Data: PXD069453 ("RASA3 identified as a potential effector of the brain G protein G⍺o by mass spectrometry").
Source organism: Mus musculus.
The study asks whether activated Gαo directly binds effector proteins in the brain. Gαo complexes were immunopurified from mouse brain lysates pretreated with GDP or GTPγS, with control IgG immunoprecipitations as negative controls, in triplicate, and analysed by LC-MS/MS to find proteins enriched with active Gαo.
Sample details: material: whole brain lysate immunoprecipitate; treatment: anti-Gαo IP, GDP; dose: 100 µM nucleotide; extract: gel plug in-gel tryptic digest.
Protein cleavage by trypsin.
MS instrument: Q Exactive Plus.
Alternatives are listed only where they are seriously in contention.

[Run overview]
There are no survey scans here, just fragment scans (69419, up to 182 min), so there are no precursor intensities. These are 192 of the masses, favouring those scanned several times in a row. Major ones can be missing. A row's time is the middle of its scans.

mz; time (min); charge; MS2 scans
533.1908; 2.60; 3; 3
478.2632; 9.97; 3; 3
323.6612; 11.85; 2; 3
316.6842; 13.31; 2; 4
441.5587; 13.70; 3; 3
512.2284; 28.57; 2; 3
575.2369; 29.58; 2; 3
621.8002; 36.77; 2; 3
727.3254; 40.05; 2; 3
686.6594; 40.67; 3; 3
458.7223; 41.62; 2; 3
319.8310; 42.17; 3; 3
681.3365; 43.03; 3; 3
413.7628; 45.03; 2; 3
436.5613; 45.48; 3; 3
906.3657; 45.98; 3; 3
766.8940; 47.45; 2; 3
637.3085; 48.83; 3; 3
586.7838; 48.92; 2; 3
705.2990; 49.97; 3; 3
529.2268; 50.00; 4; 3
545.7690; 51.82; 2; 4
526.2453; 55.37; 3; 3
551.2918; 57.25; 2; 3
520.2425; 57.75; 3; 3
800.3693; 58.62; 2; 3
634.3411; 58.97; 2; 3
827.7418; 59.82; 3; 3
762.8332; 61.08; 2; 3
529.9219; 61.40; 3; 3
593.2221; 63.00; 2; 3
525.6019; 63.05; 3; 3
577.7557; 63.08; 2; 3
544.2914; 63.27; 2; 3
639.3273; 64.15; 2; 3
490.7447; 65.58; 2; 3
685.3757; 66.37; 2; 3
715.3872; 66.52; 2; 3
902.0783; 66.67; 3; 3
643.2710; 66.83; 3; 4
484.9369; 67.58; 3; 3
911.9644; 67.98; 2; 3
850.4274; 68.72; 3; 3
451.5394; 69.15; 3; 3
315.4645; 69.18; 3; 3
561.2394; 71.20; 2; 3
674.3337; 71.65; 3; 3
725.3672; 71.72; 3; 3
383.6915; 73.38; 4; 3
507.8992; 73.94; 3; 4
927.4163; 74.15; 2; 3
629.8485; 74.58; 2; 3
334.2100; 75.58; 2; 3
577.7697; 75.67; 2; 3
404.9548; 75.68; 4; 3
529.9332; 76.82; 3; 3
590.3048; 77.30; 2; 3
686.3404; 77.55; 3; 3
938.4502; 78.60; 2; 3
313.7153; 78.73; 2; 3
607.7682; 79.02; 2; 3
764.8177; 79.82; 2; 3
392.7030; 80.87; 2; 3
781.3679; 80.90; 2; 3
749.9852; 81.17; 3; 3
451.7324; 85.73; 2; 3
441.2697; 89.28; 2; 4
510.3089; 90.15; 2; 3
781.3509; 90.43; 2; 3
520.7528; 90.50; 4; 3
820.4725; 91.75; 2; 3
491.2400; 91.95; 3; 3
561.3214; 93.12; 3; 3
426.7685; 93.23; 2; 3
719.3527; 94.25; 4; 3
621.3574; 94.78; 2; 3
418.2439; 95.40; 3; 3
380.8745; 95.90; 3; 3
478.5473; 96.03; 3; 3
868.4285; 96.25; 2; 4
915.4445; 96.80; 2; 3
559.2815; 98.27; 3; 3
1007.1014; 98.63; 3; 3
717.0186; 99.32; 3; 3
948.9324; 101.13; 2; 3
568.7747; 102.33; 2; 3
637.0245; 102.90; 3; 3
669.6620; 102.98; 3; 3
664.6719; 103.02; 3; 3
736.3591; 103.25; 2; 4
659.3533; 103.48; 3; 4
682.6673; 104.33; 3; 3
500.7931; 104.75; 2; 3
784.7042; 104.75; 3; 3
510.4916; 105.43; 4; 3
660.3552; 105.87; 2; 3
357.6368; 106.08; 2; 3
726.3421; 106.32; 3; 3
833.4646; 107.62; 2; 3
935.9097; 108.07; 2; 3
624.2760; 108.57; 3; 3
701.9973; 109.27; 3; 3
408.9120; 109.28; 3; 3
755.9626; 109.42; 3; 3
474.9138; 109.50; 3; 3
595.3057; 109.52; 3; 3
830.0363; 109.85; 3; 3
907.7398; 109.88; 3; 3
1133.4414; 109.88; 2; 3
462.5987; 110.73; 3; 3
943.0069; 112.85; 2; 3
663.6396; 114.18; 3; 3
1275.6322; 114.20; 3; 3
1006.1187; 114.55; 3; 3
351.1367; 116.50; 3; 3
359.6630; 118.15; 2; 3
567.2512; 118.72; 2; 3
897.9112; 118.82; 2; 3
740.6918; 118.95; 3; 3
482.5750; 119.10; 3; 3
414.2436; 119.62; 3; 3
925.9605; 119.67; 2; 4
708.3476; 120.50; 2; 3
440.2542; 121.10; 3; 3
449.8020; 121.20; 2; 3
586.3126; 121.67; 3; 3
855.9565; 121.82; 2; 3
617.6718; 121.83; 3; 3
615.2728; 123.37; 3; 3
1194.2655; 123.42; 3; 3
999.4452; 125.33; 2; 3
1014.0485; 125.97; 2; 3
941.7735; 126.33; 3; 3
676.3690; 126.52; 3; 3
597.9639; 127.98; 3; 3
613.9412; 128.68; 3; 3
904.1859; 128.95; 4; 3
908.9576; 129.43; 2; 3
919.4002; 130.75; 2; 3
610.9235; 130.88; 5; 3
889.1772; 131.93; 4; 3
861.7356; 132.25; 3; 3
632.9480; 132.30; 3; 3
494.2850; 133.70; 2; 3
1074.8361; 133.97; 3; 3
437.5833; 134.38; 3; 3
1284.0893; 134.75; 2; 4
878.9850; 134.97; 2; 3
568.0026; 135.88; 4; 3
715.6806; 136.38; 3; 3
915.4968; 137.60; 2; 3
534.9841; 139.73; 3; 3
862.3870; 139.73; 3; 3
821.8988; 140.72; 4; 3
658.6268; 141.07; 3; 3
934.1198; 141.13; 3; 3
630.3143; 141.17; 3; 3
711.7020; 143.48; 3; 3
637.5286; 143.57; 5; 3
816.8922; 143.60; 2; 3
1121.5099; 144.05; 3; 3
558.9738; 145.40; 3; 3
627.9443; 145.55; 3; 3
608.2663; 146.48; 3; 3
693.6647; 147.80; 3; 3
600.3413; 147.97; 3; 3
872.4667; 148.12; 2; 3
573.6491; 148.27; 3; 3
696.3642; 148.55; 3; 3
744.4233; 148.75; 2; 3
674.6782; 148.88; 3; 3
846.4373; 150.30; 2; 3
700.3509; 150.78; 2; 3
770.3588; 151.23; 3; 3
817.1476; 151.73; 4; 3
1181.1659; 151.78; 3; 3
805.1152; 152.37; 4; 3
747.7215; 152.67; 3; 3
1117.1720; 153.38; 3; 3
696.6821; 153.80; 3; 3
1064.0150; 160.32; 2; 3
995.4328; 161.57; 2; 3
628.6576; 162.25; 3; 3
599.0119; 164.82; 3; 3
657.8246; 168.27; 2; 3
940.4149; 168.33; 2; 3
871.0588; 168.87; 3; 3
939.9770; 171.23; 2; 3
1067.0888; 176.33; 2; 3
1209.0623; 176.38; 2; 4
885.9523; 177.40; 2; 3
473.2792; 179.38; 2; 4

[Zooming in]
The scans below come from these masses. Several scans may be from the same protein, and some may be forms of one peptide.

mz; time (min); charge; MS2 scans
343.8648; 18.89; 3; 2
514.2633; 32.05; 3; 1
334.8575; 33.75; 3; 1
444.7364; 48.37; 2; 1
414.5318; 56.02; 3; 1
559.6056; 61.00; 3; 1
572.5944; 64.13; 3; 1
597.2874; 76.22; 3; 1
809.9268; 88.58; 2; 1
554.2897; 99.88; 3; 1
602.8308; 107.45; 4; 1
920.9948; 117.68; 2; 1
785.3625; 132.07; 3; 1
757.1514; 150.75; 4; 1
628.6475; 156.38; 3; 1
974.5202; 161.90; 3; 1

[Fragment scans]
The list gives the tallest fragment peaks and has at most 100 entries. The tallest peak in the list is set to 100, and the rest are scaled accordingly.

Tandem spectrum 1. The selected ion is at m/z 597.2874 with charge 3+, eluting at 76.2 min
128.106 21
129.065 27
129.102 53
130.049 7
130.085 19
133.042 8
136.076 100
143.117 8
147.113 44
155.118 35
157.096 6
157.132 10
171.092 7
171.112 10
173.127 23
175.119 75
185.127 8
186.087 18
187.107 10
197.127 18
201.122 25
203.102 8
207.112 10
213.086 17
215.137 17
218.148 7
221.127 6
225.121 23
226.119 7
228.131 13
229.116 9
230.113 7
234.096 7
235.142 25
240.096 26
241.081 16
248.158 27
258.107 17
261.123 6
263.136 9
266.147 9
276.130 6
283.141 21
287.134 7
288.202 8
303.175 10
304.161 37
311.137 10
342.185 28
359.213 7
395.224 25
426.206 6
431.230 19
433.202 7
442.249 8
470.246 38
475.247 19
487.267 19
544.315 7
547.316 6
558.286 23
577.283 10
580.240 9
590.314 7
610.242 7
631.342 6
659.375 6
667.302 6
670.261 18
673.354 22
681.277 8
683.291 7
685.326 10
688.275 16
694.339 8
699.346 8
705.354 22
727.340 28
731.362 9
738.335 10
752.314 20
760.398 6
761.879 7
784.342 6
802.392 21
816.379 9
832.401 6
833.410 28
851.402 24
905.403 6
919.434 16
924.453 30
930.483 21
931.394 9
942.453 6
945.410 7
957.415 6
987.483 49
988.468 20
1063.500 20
Interpreted peaks: y1 +K at 147.113; y2 +T at 248.158; y3 +F at 395.224; y4 +Y at 558.286; y5 +F at 705.354; y6 +Q at 833.410; y8 +TE at 1063.500; b3 +RAN at 342.185; b4 +Q at 470.246; b6 +QE at 727.340; y1-H2O at 129.102; y1-NH3 at 130.085; y6-NH3 at 816.379; a4 at 442.249; a6 at 699.346; immonium Y at 136.076
Peptide call: RANQQETEQFYFTK - 99%
From: SLIT-ROBO Rho GTPase-activating protein 2 (Srgap2, Q91Z67)

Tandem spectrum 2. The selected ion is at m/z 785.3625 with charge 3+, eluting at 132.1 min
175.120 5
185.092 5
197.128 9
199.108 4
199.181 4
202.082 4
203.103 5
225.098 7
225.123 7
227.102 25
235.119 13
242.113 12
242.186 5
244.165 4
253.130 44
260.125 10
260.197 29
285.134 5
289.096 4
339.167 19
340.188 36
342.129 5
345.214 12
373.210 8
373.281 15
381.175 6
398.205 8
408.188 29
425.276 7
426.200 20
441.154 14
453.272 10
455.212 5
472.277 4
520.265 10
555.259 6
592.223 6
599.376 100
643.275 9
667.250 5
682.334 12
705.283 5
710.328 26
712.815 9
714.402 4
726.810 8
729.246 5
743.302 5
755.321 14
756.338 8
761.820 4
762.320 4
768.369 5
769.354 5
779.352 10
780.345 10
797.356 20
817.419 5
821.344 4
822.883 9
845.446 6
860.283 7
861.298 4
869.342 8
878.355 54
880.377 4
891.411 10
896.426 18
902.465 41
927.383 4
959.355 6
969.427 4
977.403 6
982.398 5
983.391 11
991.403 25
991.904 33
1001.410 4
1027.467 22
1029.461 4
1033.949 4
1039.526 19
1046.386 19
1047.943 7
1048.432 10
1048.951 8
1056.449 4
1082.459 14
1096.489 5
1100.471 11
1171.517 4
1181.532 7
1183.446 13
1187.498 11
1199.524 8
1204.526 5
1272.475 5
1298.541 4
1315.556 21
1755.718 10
Interpreted peaks: y2 +IK at 260.197; y3 +L at 373.281; y5 +PE at 599.376; y6 +D at 714.402; y7 +M at 845.446; y8 +G at 902.465; y9 +H at 1039.526; y9^2 at 520.265; y14^2 at 822.883; y15^2 +H at 891.411; b2 +(-17.03)-QL at 225.123; b3 +N at 339.167; b4 +S at 426.200; b6 +FH at 710.328; b7 +S at 797.356; b8 +V at 896.426; b9 +M at 1027.467; b10 +C(+57.02) at 1187.498; b11 +Q at 1315.556; b12^2 +H at 726.810; b13^2 +G at 755.321; b15 +MD at 1755.718; b15^2 at 878.355; b17^2 +PE at 991.403; b18^2 +L at 1047.943; y2-H2O at 242.186; b4-H2O at 408.188; b5-H2O at 555.259; b11-NH3 at 1298.541; b17-H2O^2 at 982.398; a2 at 197.128; a4 at 398.205; a6 at 682.334; int. PE-CO at 199.108; int. NS at 202.082; int. HS at 225.098; int. PE at 227.102; int. FH at 285.134; int. C(+57.02)Q at 289.096; int. PEL at 340.188; int. DPE at 342.129; int. HGMD at 441.154; int. PELI at 453.272; int. DPEL at 455.212; b17^2 isotope at 991.904
Peptide call: (-17.03)-QLNSFHSVMC(+57.02)QHGMDPELIK - 99%
From: Unconventional myosin-Va (Myo5a, Q99104)

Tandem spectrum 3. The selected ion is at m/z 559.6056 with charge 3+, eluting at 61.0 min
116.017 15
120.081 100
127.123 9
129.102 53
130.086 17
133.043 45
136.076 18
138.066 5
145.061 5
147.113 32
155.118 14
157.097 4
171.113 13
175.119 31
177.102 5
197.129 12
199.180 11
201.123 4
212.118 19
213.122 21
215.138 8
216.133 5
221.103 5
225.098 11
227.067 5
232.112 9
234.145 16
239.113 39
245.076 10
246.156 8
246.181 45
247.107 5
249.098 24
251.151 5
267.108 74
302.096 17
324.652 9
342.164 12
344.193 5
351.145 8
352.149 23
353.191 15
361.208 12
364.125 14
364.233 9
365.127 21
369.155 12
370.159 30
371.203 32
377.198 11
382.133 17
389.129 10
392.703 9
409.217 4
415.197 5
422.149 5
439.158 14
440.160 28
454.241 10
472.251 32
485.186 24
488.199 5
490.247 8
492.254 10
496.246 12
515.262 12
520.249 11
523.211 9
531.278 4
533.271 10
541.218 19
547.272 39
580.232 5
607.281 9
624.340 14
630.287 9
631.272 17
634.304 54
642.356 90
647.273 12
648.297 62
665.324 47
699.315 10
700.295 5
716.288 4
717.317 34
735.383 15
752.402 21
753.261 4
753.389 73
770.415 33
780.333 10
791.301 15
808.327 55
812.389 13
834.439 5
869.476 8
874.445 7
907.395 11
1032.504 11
Interpreted peaks: y1 +K at 147.113; y2 +S at 234.145; y3 +H at 371.203; y4 +T at 472.251; y6 +GL at 642.356; y7 +Q at 770.415; y8 +V at 869.476; y9^2 +C(+57.02) at 515.262; b1 +(+26.02)-K at 155.118; b4 +YNT at 533.271; b5 +D at 648.297; b5^2 at 324.652; b6 +C(+57.02) at 808.327; b7 +V at 907.395; y1-H2O at 129.102; y1-NH3 at 130.086; y2-H2O at 216.133; y3-H2O at 353.191; y3-H2O^2 at 177.102; y4-H2O at 454.241; y6-H2O at 624.340; y7-H2O at 752.402; y7-NH3 at 753.389; y7-NH3^2 at 377.198; b3-NH3 at 415.197; b5-H2O at 630.287; b5-NH3 at 631.272; b6-NH3 at 791.301; a1 at 127.123; a6 at 780.333; int. GLTH at 409.217; immonium C(cam) at 133.043; immonium Y at 136.076
Peptide call: (+26.02)-KYNTDC(+57.02)VQGLTHSK - 85%; or anything else - 15%
From: Sodium/potassium-transporting ATPase subunit alpha-3 (Atp1a3, Q6PIC6)

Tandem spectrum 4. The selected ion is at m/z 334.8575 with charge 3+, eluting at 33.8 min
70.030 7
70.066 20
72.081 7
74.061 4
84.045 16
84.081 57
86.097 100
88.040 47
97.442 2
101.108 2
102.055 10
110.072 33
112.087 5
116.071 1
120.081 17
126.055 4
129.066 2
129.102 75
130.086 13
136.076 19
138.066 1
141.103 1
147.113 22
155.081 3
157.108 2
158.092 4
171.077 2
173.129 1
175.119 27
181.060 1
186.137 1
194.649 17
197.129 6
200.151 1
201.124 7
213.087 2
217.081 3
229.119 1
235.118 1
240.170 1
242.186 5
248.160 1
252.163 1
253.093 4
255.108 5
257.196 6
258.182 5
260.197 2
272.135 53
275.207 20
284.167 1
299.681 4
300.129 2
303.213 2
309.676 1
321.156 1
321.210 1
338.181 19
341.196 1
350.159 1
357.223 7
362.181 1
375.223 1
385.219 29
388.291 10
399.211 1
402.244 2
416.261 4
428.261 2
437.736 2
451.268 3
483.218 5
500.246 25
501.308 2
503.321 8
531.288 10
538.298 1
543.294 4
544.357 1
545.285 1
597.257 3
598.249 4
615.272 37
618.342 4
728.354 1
Interpreted peaks: y1 +K at 147.113; y1^2 at 74.061; y2 +K at 275.207; y3 +L at 388.291; y3^2 at 194.649; y4 +D at 503.321; y4^2 at 252.163; y5 +D at 618.342; y5^2 at 309.676; b2 +RD at 272.135; b3 +L at 385.219; b4 +D at 500.246; b5 +D at 615.272; b6 +L at 728.354; y1-H2O at 129.102; y1-NH3 at 130.086; y2-H2O at 257.196; y2-NH3 at 258.182; y3-NH3^2 at 186.137; b2-NH3 at 255.108; b4-NH3 at 483.218; b5-H2O at 597.257; b5-NH3 at 598.249; a3 at 357.223; int. DL-CO at 201.124; int. DL at 229.119; int. LK at 242.186; immonium K-NH3 at 84.081; immonium L/I at 86.097; immonium D at 88.040; immonium K at 101.108; immonium R-NH3 at 112.087
Peptide call: RDLDDLKK - 99%
From: Sodium/potassium-transporting ATPase subunit alpha-3 (Atp1a3, Q6PIC6)

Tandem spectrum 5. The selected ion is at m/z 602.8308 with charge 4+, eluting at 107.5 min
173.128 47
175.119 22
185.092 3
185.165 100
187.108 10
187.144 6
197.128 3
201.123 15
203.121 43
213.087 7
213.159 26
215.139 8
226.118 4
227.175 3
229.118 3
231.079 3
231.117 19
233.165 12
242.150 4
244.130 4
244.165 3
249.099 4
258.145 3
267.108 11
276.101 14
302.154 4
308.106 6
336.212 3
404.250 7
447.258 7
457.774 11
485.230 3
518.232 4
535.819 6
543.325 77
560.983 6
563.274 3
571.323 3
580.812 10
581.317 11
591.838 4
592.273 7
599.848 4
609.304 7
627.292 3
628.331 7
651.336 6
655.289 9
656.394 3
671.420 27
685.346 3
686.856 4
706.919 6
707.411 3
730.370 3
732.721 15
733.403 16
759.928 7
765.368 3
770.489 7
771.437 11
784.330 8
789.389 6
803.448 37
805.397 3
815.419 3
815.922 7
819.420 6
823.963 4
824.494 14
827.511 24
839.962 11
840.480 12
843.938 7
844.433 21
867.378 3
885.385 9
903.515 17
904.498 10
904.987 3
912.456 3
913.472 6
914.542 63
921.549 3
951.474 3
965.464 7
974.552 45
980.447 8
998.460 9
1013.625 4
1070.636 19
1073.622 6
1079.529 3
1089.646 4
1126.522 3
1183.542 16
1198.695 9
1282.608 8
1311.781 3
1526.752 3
Interpreted peaks: y1 +R at 175.119; y5 at 543.325; y6 +K at 671.420; y6^2 at 336.212; y7 +V at 770.489; y8 +G at 827.511; y9 +S at 914.542; y9^2 at 457.774; y11 +GV at 1070.636; y11^2 at 535.819; y12 +Q at 1198.695; y12^2 at 599.848; y13 +I at 1311.781; y13^2 at 656.394; y14^2 +T at 706.919; y15^2 +E at 771.437; y16^2 +H at 839.962; y17^2 +E at 904.498; y21^3 at 732.721; b2 +IV at 213.159; b7 at 730.370; b10-H2O at 1079.529; a2 at 185.165; int. VS at 187.108; int. TI-CO at 187.144; int. TI-H2O at 197.128; int. TI at 215.139; int. VSG-H2O at 226.118; int. IQ at 242.150; int. VSG at 244.130; int. EH-H2O at 249.099; int. EH at 267.108; int. SGM at 276.101; int. GML at 302.154
Peptide call: IVSGMLEHETIQGVSGVKPTGLR - 99%
From: Unconventional myosin-Va (Myo5a, Q99104)

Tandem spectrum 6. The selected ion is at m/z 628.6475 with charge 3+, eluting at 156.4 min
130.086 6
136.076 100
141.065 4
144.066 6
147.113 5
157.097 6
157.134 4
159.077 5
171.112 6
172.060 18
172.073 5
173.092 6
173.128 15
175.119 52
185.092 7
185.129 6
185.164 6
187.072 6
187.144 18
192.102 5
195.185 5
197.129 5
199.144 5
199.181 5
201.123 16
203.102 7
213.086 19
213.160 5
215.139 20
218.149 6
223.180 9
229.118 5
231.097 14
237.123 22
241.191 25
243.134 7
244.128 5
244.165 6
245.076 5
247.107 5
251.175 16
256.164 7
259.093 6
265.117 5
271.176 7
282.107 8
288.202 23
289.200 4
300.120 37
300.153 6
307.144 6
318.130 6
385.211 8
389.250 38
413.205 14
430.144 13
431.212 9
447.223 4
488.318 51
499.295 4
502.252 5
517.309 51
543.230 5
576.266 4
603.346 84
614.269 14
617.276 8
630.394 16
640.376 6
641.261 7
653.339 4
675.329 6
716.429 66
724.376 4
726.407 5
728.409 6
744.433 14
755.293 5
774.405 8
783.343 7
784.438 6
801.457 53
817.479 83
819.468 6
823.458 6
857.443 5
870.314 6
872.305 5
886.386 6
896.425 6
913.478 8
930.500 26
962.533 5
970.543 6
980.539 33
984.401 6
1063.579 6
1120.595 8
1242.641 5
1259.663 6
Interpreted peaks: y1 +R at 175.119; y2 +L at 288.202; y4 +SI at 488.318; y5 +D at 603.346; y6 +L at 716.429; y7 +T at 817.479; y8 +Y at 980.539; b1 +(+42.01)-T at 144.066; b2 +S at 231.097; b3 +S at 318.130; b4 +I at 431.212; b5 +A at 502.252; b6 +D at 617.276; y2-NH3 at 271.176; y8-H2O at 962.533; y9-H2O at 1063.579; y10-H2O at 1120.595; b2-H2O at 213.086; b3-H2O at 300.120; b4-H2O at 413.205; b9-H2O at 886.386; a2 at 203.102; int. GT-H2O at 141.065; int. IA-CO at 157.134; int. GT at 159.077; int. SI-CO at 173.128; int. IA at 185.129; int. AD at 187.072; int. TL-CO at 187.144; int. TL-H2O at 197.129; int. SI at 201.123; int. TL at 215.139; int. LD at 229.118; int. TY-CO at 237.123; int. DE at 245.076; int. TY-H2O at 247.107; int. TY at 265.117; int. IAD at 300.153; immonium Y at 136.076
Peptide call: (+42.01)-TSSIADEGTYTLDSILR - 85%; or anything else - 15%
From: Unconventional myosin-Va (Myo5a, Q99104)

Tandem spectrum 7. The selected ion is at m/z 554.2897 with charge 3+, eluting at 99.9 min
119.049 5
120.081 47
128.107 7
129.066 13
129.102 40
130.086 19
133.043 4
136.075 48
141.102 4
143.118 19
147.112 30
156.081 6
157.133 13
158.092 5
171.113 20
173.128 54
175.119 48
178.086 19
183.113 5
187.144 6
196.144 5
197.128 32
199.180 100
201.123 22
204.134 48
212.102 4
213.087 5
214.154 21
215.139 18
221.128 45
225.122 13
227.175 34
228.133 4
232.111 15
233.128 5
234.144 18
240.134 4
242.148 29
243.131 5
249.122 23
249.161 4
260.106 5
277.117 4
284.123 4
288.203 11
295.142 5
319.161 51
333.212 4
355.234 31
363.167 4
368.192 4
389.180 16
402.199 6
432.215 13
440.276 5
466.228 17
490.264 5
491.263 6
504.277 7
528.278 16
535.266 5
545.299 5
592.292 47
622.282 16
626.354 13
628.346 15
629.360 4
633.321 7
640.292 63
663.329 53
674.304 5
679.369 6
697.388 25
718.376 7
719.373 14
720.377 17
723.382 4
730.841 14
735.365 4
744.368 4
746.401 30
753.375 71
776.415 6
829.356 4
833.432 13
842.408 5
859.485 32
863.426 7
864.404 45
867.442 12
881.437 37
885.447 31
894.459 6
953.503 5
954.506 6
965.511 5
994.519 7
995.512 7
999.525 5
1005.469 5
Interpreted peaks: y1 +K at 147.112; y2 +S at 234.144; y3 +V at 333.212; y5 +SD at 535.266; y6 +G at 592.292; y7 +A at 663.329; y8 +I at 776.415; y9 +G at 833.432; b1 +(+42.01)-K at 171.113; b2 +A at 242.148; b6 at 626.354; b7 +A at 697.388; b9 +MG at 885.447; y1-H2O at 129.102; y1-NH3 at 130.086; b2-NH3 at 225.122; b7-H2O at 679.369; b9-H2O at 867.442; a1 at 143.118; a2 at 214.154; int. GVA at 228.133; int. AMG at 260.106
Peptide call: (+42.01)-KADIGVAMGIAGSDVSK - 60%; or K(+42.01)ADIGVAMGIAGSDVSK - 25%; or anything else - 15%
Positional isomers that this scan does not fully resolve.
From: Sodium/potassium-transporting ATPase subunit alpha-3 (Atp1a3, Q6PIC6)

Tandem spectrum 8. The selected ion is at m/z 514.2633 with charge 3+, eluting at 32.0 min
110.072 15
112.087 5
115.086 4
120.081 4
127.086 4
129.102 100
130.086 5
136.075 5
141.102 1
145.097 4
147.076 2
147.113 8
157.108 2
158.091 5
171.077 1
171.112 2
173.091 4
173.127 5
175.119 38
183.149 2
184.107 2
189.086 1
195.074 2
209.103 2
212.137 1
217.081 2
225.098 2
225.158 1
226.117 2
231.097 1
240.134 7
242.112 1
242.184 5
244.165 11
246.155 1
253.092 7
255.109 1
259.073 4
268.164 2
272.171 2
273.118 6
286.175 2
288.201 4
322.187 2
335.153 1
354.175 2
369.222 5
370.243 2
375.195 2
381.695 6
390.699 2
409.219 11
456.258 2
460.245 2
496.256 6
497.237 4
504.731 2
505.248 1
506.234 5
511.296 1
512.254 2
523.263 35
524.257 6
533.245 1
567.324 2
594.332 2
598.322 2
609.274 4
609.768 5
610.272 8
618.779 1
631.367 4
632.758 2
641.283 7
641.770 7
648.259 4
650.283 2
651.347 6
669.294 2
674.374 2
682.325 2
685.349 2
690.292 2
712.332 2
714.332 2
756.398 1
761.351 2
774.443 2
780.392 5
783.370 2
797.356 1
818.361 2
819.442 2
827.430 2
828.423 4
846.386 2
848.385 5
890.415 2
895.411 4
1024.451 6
Interpreted peaks: y1 +R at 175.119; y2 +L at 288.201; y7^2 at 409.219; b2^2 +RR at 157.108; b5 +GHS at 594.332; b7 +EG at 780.392; b7^2 at 390.699; b8 +D at 895.411; y1-NH3 at 158.091; b7-H2O^2 at 381.695; immonium H at 110.072; immonium R-NH3 at 112.087; immonium Y at 136.075
Peptide call: RRGHSEGDYPPLR with an M+1 precursor - 55%; or anything else - 45%
From: Protein mono-ADP-ribosyltransferase PARP9 (Parp9, Q8CAS9), if the peptide is right

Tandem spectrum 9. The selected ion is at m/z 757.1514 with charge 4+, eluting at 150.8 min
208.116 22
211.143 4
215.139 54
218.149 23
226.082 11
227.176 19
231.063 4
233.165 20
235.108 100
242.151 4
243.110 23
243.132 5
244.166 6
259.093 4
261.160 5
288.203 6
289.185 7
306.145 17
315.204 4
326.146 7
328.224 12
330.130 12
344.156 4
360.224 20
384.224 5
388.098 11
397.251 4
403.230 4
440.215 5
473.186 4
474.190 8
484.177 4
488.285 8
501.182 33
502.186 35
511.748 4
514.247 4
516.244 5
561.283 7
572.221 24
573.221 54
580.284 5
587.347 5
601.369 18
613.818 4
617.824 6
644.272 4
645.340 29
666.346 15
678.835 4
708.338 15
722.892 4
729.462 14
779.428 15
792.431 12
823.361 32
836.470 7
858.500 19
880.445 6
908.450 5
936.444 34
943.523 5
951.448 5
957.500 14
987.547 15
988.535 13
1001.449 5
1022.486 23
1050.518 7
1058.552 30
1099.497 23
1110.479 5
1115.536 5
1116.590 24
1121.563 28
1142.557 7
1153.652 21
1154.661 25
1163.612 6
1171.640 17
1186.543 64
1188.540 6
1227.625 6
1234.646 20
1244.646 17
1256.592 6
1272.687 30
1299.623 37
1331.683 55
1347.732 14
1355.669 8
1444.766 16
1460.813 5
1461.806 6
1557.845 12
Interpreted peaks: y2 +AK at 218.149; y3 +A at 289.185; y4 +A at 360.224; y5 +Q at 488.285; y6 +L at 601.369; y7 +K at 729.462; y8 +E at 858.500; y9 +E at 987.547; y10 +E at 1116.590; y11 +Q at 1244.646; y12 +S at 1331.683; y12^2 at 666.346; y13 +I at 1444.766; y13^2 at 722.892; y14 +L at 1557.845; y14^2 at 779.428; b2 +AY at 235.108; b3 +A at 306.145; b11 at 1142.557; b12 +N at 1256.592; b13 +V at 1355.669; y11-NH3 at 1227.625; y11-H2O^2 at 613.818; int. AEE at 330.130; int. GLNV at 384.224
Peptide call: AYAEELASHGLNVILISQEEEKLQAAAK - 99%
From: Inactive hydroxysteroid dehydrogenase-like protein 1 (Hsdl1, Q8BTX9)

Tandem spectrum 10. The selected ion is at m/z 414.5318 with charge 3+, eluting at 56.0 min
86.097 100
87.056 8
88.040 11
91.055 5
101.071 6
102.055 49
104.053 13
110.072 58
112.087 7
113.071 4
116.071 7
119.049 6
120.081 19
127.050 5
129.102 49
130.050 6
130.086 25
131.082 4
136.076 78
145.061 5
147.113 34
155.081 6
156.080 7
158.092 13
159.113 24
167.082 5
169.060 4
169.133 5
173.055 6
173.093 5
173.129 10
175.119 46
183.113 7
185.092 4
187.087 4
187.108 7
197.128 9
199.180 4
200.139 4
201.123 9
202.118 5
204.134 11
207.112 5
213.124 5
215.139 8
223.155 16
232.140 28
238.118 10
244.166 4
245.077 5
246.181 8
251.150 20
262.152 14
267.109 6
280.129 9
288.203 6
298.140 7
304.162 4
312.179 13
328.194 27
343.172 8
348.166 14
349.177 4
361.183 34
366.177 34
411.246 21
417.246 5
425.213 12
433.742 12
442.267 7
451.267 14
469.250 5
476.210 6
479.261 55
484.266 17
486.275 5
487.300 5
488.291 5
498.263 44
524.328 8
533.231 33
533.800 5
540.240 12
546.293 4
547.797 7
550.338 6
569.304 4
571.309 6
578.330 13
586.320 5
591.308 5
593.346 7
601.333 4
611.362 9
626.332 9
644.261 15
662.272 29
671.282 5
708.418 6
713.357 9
Interpreted peaks: y1 +R at 175.119; y2 +S at 262.152; y3 +Y at 425.213; y4 +D at 540.240; y5 +M at 671.282; b2 +KA at 200.139; b4 +EI at 442.267; b5 +E at 571.309; y1-NH3 at 158.092; b2-NH3 at 183.113; b4-NH3^2 at 213.124; immonium L/I at 86.097; immonium D at 88.040; immonium E at 102.055; immonium M at 104.053; immonium R-NH3 at 112.087; immonium Y at 136.076
Peptide call: KAEIEMDYSR - 99%
From: SLIT-ROBO Rho GTPase-activating protein 2 (Srgap2, Q91Z67)

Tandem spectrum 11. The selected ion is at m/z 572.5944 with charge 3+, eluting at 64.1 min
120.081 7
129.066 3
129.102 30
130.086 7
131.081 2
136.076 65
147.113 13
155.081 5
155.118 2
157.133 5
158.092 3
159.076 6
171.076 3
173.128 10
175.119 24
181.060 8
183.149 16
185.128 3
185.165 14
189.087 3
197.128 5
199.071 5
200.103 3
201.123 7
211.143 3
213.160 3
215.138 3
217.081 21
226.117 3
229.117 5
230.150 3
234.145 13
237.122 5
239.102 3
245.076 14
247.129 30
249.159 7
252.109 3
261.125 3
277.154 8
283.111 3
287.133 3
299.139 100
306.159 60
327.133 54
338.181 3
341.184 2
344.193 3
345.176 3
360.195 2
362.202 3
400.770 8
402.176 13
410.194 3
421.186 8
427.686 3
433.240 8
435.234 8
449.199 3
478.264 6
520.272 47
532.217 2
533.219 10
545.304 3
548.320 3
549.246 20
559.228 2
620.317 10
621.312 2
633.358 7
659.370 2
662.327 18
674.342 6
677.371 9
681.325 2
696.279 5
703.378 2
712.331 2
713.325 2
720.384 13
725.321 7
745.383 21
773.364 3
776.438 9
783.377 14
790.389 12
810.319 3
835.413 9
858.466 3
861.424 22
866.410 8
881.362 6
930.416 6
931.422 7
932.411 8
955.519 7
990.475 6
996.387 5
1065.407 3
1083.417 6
Interpreted peaks: y1 +K at 147.113; y2 +S at 234.145; y3 +Q at 362.202; y4 +A at 433.240; y5 +S at 520.272; y6 +I at 633.358; y7 +S at 720.384; y8 +D at 835.413; b3 +TYH at 402.176; b4 +M at 533.219; b5 +Y at 696.279; b6 +N at 810.319; b7 +A at 881.362; b8 +D at 996.387; b9 +S at 1083.417; y1-H2O at 129.102; y1-NH3 at 130.086; y3-H2O at 344.193; y3-NH3 at 345.176; b9-H2O at 1065.407; a2 at 237.122; int. SAQ at 287.133; immonium Y at 136.076
Peptide call: TYHMYNADSISAQSK - 99%
From: SLIT-ROBO Rho GTPase-activating protein 2 (Srgap2, Q91Z67)

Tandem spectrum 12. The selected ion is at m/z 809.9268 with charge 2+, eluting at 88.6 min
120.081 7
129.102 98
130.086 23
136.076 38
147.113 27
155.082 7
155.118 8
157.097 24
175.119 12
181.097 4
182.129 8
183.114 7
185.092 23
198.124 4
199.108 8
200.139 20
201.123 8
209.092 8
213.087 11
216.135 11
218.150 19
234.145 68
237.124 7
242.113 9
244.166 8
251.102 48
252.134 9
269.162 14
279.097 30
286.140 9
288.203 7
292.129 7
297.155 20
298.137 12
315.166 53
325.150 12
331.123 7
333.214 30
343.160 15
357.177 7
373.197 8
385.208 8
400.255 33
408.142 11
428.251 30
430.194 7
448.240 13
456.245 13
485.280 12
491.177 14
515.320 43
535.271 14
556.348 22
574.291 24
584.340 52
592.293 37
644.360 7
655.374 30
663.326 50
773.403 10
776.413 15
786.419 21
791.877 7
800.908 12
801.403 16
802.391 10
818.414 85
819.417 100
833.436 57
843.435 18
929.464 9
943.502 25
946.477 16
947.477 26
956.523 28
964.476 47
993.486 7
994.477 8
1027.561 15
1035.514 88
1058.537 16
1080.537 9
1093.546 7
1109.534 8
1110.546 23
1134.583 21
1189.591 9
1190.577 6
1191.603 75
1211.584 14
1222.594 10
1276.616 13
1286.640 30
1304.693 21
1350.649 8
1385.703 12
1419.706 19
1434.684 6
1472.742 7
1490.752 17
Interpreted peaks: y1 +K at 147.113; y2 +S at 234.145; y3 +V at 333.214; y4 +D at 448.240; y5 +S at 535.271; y6 +G at 592.293; y7 +A at 663.326; y8 +I at 776.413; y9 +G at 833.436; y10 +M at 964.476; y11 +A at 1035.514; y12 +V at 1134.583; y13 +G at 1191.603; y14 +I at 1304.693; y15 +D at 1419.706; y16 +A at 1490.752; b2 +KA at 200.139; b3 +D at 315.166; b4 +I at 428.251; b6 +GV at 584.340; b7 +A at 655.374; b8 +M at 786.419; b9 +G at 843.435; b10 +I at 956.523; b11 +A at 1027.561; b14 +GSD at 1286.640; b15 +V at 1385.703; b16 +S at 1472.742; y1-H2O at 129.102; y1-NH3 at 130.086; y2-H2O at 216.135; b2-H2O at 182.129; b2-NH3 at 183.114; b3-H2O at 297.155; b3-NH3 at 298.137; a4 at 400.255; a6 at 556.348; int. GV at 157.097; int. DIG at 286.140; int. AGSD at 331.123; int. ADIG at 357.177; int. DIGV at 385.208
Peptide call: KADIGVAMGIAGSDVSK - 99%
From: Sodium/potassium-transporting ATPase subunit alpha-3 (Atp1a3, Q6PIC6)
Probably co-isolated: DYETYQPFPNSTR (2+), giving y1 at 175.119; b2 at 279.097; b3 at 408.142; y5 at 574.291; y7 at 818.414; y8 at 946.477; y9 at 1109.534

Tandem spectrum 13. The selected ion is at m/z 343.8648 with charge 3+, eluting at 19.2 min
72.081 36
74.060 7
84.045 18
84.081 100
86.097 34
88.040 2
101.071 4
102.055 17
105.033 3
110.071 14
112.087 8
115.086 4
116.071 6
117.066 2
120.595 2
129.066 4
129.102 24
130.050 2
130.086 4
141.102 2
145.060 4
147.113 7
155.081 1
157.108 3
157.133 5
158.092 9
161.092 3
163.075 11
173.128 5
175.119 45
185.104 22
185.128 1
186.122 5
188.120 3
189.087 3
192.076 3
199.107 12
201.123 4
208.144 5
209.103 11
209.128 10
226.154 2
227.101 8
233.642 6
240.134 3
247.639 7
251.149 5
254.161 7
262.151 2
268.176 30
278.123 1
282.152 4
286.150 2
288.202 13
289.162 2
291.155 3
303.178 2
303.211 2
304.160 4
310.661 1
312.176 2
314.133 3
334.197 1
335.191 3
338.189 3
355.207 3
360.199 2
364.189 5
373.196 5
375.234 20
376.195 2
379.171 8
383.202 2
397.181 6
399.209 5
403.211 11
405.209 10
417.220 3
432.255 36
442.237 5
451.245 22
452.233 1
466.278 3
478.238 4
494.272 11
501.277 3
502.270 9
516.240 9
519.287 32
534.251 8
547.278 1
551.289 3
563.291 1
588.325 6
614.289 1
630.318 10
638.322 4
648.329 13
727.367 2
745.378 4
Interpreted peaks: y1 +R at 175.119; y2 +I at 288.202; y3 +S at 375.234; y3^2 at 188.120; y4 +G at 432.255; y5 +S at 519.287; y6 +E at 648.329; y7 +P at 745.378; y7^2 at 373.196; y8^2 +R at 451.245; y1-H2O at 157.108; y1-NH3 at 158.092; y5-H2O at 501.277; y6-H2O at 630.318; y7-H2O at 727.367; y7-H2O^2 at 364.189; y8-H2O^2 at 442.237; b2-NH3 at 268.176; b4-NH3 at 494.272; b4-NH3^2 at 247.639; b5-NH3^2 at 291.155; b6-NH3 at 638.322; prec-NH3^3 at 338.189; int. PES at 314.133; int. RPE at 383.202; immonium E-H2O at 84.045; immonium K-NH3 at 84.081; immonium L/I at 86.097; immonium E at 102.055; immonium R-NH3 at 112.087
Peptide call: KRPESGSIR - 99%
From: SLIT-ROBO Rho GTPase-activating protein 2 (Srgap2, Q91Z67)

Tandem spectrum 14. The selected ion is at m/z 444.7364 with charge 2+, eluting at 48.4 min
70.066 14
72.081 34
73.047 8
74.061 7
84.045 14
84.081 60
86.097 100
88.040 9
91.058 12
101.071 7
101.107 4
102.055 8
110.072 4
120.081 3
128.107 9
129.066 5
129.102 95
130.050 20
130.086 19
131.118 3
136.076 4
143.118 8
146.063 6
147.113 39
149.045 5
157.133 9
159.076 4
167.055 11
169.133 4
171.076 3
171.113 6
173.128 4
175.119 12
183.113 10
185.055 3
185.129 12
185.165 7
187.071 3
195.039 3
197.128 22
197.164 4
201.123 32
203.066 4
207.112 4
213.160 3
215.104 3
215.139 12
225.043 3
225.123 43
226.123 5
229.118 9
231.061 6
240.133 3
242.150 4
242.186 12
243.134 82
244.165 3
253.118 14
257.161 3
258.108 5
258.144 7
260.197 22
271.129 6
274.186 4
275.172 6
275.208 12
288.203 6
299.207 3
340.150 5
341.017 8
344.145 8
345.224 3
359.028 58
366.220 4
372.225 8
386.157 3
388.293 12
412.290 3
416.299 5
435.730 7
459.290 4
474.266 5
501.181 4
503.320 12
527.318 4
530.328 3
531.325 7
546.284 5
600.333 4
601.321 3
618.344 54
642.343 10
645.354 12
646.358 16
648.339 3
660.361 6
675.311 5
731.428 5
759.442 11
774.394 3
Against scan 4, this peptide measures about 114.09 Da lighter. Shared peaks include scan 4's y1, y2, y3, y4 and y5. Shifted by that mass: that scan's b3 to 271.129 (b2 here), b4 to 386.157 (b3 here), b5 to 501.181 (b4 here).
Interpreted peaks: y1 +K at 147.113; y2 +K at 275.208; y3 +L at 388.293; y4 +D at 503.320; y5 +D at 618.344; y6 +L at 731.428; y6^2 at 366.220; b2 +(+42.01)-DL at 271.129; b3 +D at 386.157; b4 +D at 501.181; y1-H2O at 129.102; y1-NH3 at 130.086; y5-H2O at 600.333; y5-NH3 at 601.321; b2-H2O at 253.118; a1 at 130.050; a2 at 243.134; prec-H2O^2 at 435.730; int. LDD at 344.145; immonium K-NH3 at 84.081; immonium L/I at 86.097; immonium D at 88.040; immonium K at 101.107
Peptide call: (+42.01)-DLDDLKK - 80%; or anything else - 20%
From: Sodium/potassium-transporting ATPase subunit alpha-3 (Atp1a3, Q6PIC6) (or a close relative), if the peptide is right

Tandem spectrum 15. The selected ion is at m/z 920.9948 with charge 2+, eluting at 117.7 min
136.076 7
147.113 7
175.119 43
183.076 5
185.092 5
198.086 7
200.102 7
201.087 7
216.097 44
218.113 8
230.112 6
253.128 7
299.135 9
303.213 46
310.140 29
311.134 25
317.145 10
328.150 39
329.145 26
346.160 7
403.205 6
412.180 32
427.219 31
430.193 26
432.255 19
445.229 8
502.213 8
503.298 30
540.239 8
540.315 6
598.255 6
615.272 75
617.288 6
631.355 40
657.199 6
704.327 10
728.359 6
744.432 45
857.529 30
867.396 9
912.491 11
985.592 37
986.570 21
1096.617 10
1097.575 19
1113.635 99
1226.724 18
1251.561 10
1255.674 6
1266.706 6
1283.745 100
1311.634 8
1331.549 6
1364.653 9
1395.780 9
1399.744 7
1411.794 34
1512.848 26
Interpreted peaks: y1 +R at 175.119; y2 +K at 303.213; y3 +E at 432.255; y4 +A at 503.298; y5 +Q at 631.355; y6 +L at 744.432; y7 +L at 857.529; y8 +Q at 985.592; y9 +Q at 1113.635; y10 +I at 1226.724; y11 +G at 1283.745; y12 +Q at 1411.794; y13 +T at 1512.848; b2 +(+42.01)-AS at 201.087; b3 +Q at 329.145; b4 +T at 430.193; b6 +QG at 615.272; b7 +I at 728.359; b10 +QQL at 1097.575; y9-NH3 at 1096.617; y11-NH3 at 1266.706; b2-H2O at 183.076; b3-H2O at 311.134; b4-H2O at 412.180; b5-H2O at 540.239; b6-NH3 at 598.255; prec-NH3^2 at 912.491; int. SQ-H2O at 198.086; int. QA at 200.102; int. SQ at 216.097; int. QT at 230.112; int. SQT-H2O at 299.135; int. SQT at 317.145
Peptide call: (+42.01)-ASQTQGIQQLLQAEKR - 99%
From: V-type proton ATPase subunit G 2 (Atp6v1g2, Q9WTT4)

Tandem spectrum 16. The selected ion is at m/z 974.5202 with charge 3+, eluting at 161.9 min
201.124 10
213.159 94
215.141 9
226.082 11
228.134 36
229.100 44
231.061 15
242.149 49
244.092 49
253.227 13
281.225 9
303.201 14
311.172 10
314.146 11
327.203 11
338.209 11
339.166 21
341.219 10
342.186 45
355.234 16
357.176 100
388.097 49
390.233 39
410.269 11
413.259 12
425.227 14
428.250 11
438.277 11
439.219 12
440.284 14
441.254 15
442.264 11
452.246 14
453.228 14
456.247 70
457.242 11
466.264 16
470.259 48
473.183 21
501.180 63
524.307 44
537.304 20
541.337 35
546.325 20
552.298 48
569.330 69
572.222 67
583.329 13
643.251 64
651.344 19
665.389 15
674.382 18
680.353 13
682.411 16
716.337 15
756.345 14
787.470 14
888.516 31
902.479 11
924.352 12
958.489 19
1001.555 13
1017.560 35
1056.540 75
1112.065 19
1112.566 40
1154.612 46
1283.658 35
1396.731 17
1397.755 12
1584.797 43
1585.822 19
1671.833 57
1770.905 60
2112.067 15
Interpreted peaks: y3 +GVK at 303.201; y4 +S at 390.233; y6 +GV at 546.325; y7 +Q at 674.382; y8 +I at 787.470; y9 +T at 888.516; y10 +E at 1017.560; y11 +H at 1154.612; y12 +E at 1283.658; y13 +L at 1396.731; y15 +GM at 1584.797; y16 +S at 1671.833; y17 +V at 1770.905; y20 +PMI at 2112.067; y20^2 at 1056.540; b2 +VL at 213.159; b4 +EN at 456.247; b5 +I at 569.330; b6 +L at 682.411; y21-NH3^2 at 1112.065; b4-NH3 at 439.219; b5-NH3 at 552.298; b6-NH3 at 665.389; a4 at 428.250; a5 at 541.337; int. TI at 215.141; int. EN-H2O at 226.082; int. NI at 228.134; int. PM at 229.100; int. LQ at 242.149; int. EN at 244.092; int. LEN-H2O at 339.166; int. NIL at 341.219; int. PMI at 342.186; int. ILQ at 355.234; int. LEN at 357.176; int. PMIV at 441.254; int. LENI at 470.259; y21-NH3^2 isotope at 1112.566
Peptide call: VLENILQPMIVSGMLEHETIQGVSGVK - 99%
From: Unconventional myosin-Va (Myo5a, Q99104)

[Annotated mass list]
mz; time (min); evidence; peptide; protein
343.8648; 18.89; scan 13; KRPESGSIR; Srgap2
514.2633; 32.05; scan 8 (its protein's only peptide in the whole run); RRGHSEGDYPPLR with an M+1 precursor (uncertain); Parp9, if the peptide is right (rests on one peptide)
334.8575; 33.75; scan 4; RDLDDLKK; Atp1a3
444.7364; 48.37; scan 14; (+42.01)-DLDDLKK (uncertain); Atp1a3 (or a close relative), if the peptide is right
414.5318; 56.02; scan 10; KAEIEMDYSR; Srgap2
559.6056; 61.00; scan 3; (+26.02)-KYNTDC(+57.02)VQGLTHSK; Atp1a3
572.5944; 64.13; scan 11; TYHMYNADSISAQSK; Srgap2
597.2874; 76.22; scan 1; RANQQETEQFYFTK; Srgap2
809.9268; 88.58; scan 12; KADIGVAMGIAGSDVSK; Atp1a3
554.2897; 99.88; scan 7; (+42.01)-KADIGVAMGIAGSDVSK (site uncertain); Atp1a3
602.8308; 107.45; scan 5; IVSGMLEHETIQGVSGVKPTGLR; Myo5a
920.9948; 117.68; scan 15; (+42.01)-ASQTQGIQQLLQAEKR; Atp6v1g2
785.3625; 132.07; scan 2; (-17.03)-QLNSFHSVMC(+57.02)QHGMDPELIK; Myo5a
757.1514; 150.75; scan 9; AYAEELASHGLNVILISQEEEKLQAAAK; Hsdl1
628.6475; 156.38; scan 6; (+42.01)-TSSIADEGTYTLDSILR; Myo5a
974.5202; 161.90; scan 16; VLENILQPMIVSGMLEHETIQGVSGVK; Myo5a

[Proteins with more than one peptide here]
- Scans 1, 10, 11 and 13: 4 peptides of SLIT-ROBO Rho GTPase-activating protein 2 (Srgap2, Q91Z67). These scans cover residues 56-65, 166-180, 440-453 and 839-847 of its 1071 residues.
- Scans 2, 5, 6 and 16: 4 peptides of Unconventional myosin-Va (Myo5a, Q99104). These scans cover residues 1614-1645 and 1648-1684 of its 1853 residues.
- Scans 3, 4, 7 and 12: 3 peptides of Sodium/potassium-transporting ATPase subunit alpha-3 (Atp1a3, Q6PIC6). These scans cover residues 20-27, 44-57 and 717-733 of its 1013 residues. Scan 14 may belong here too.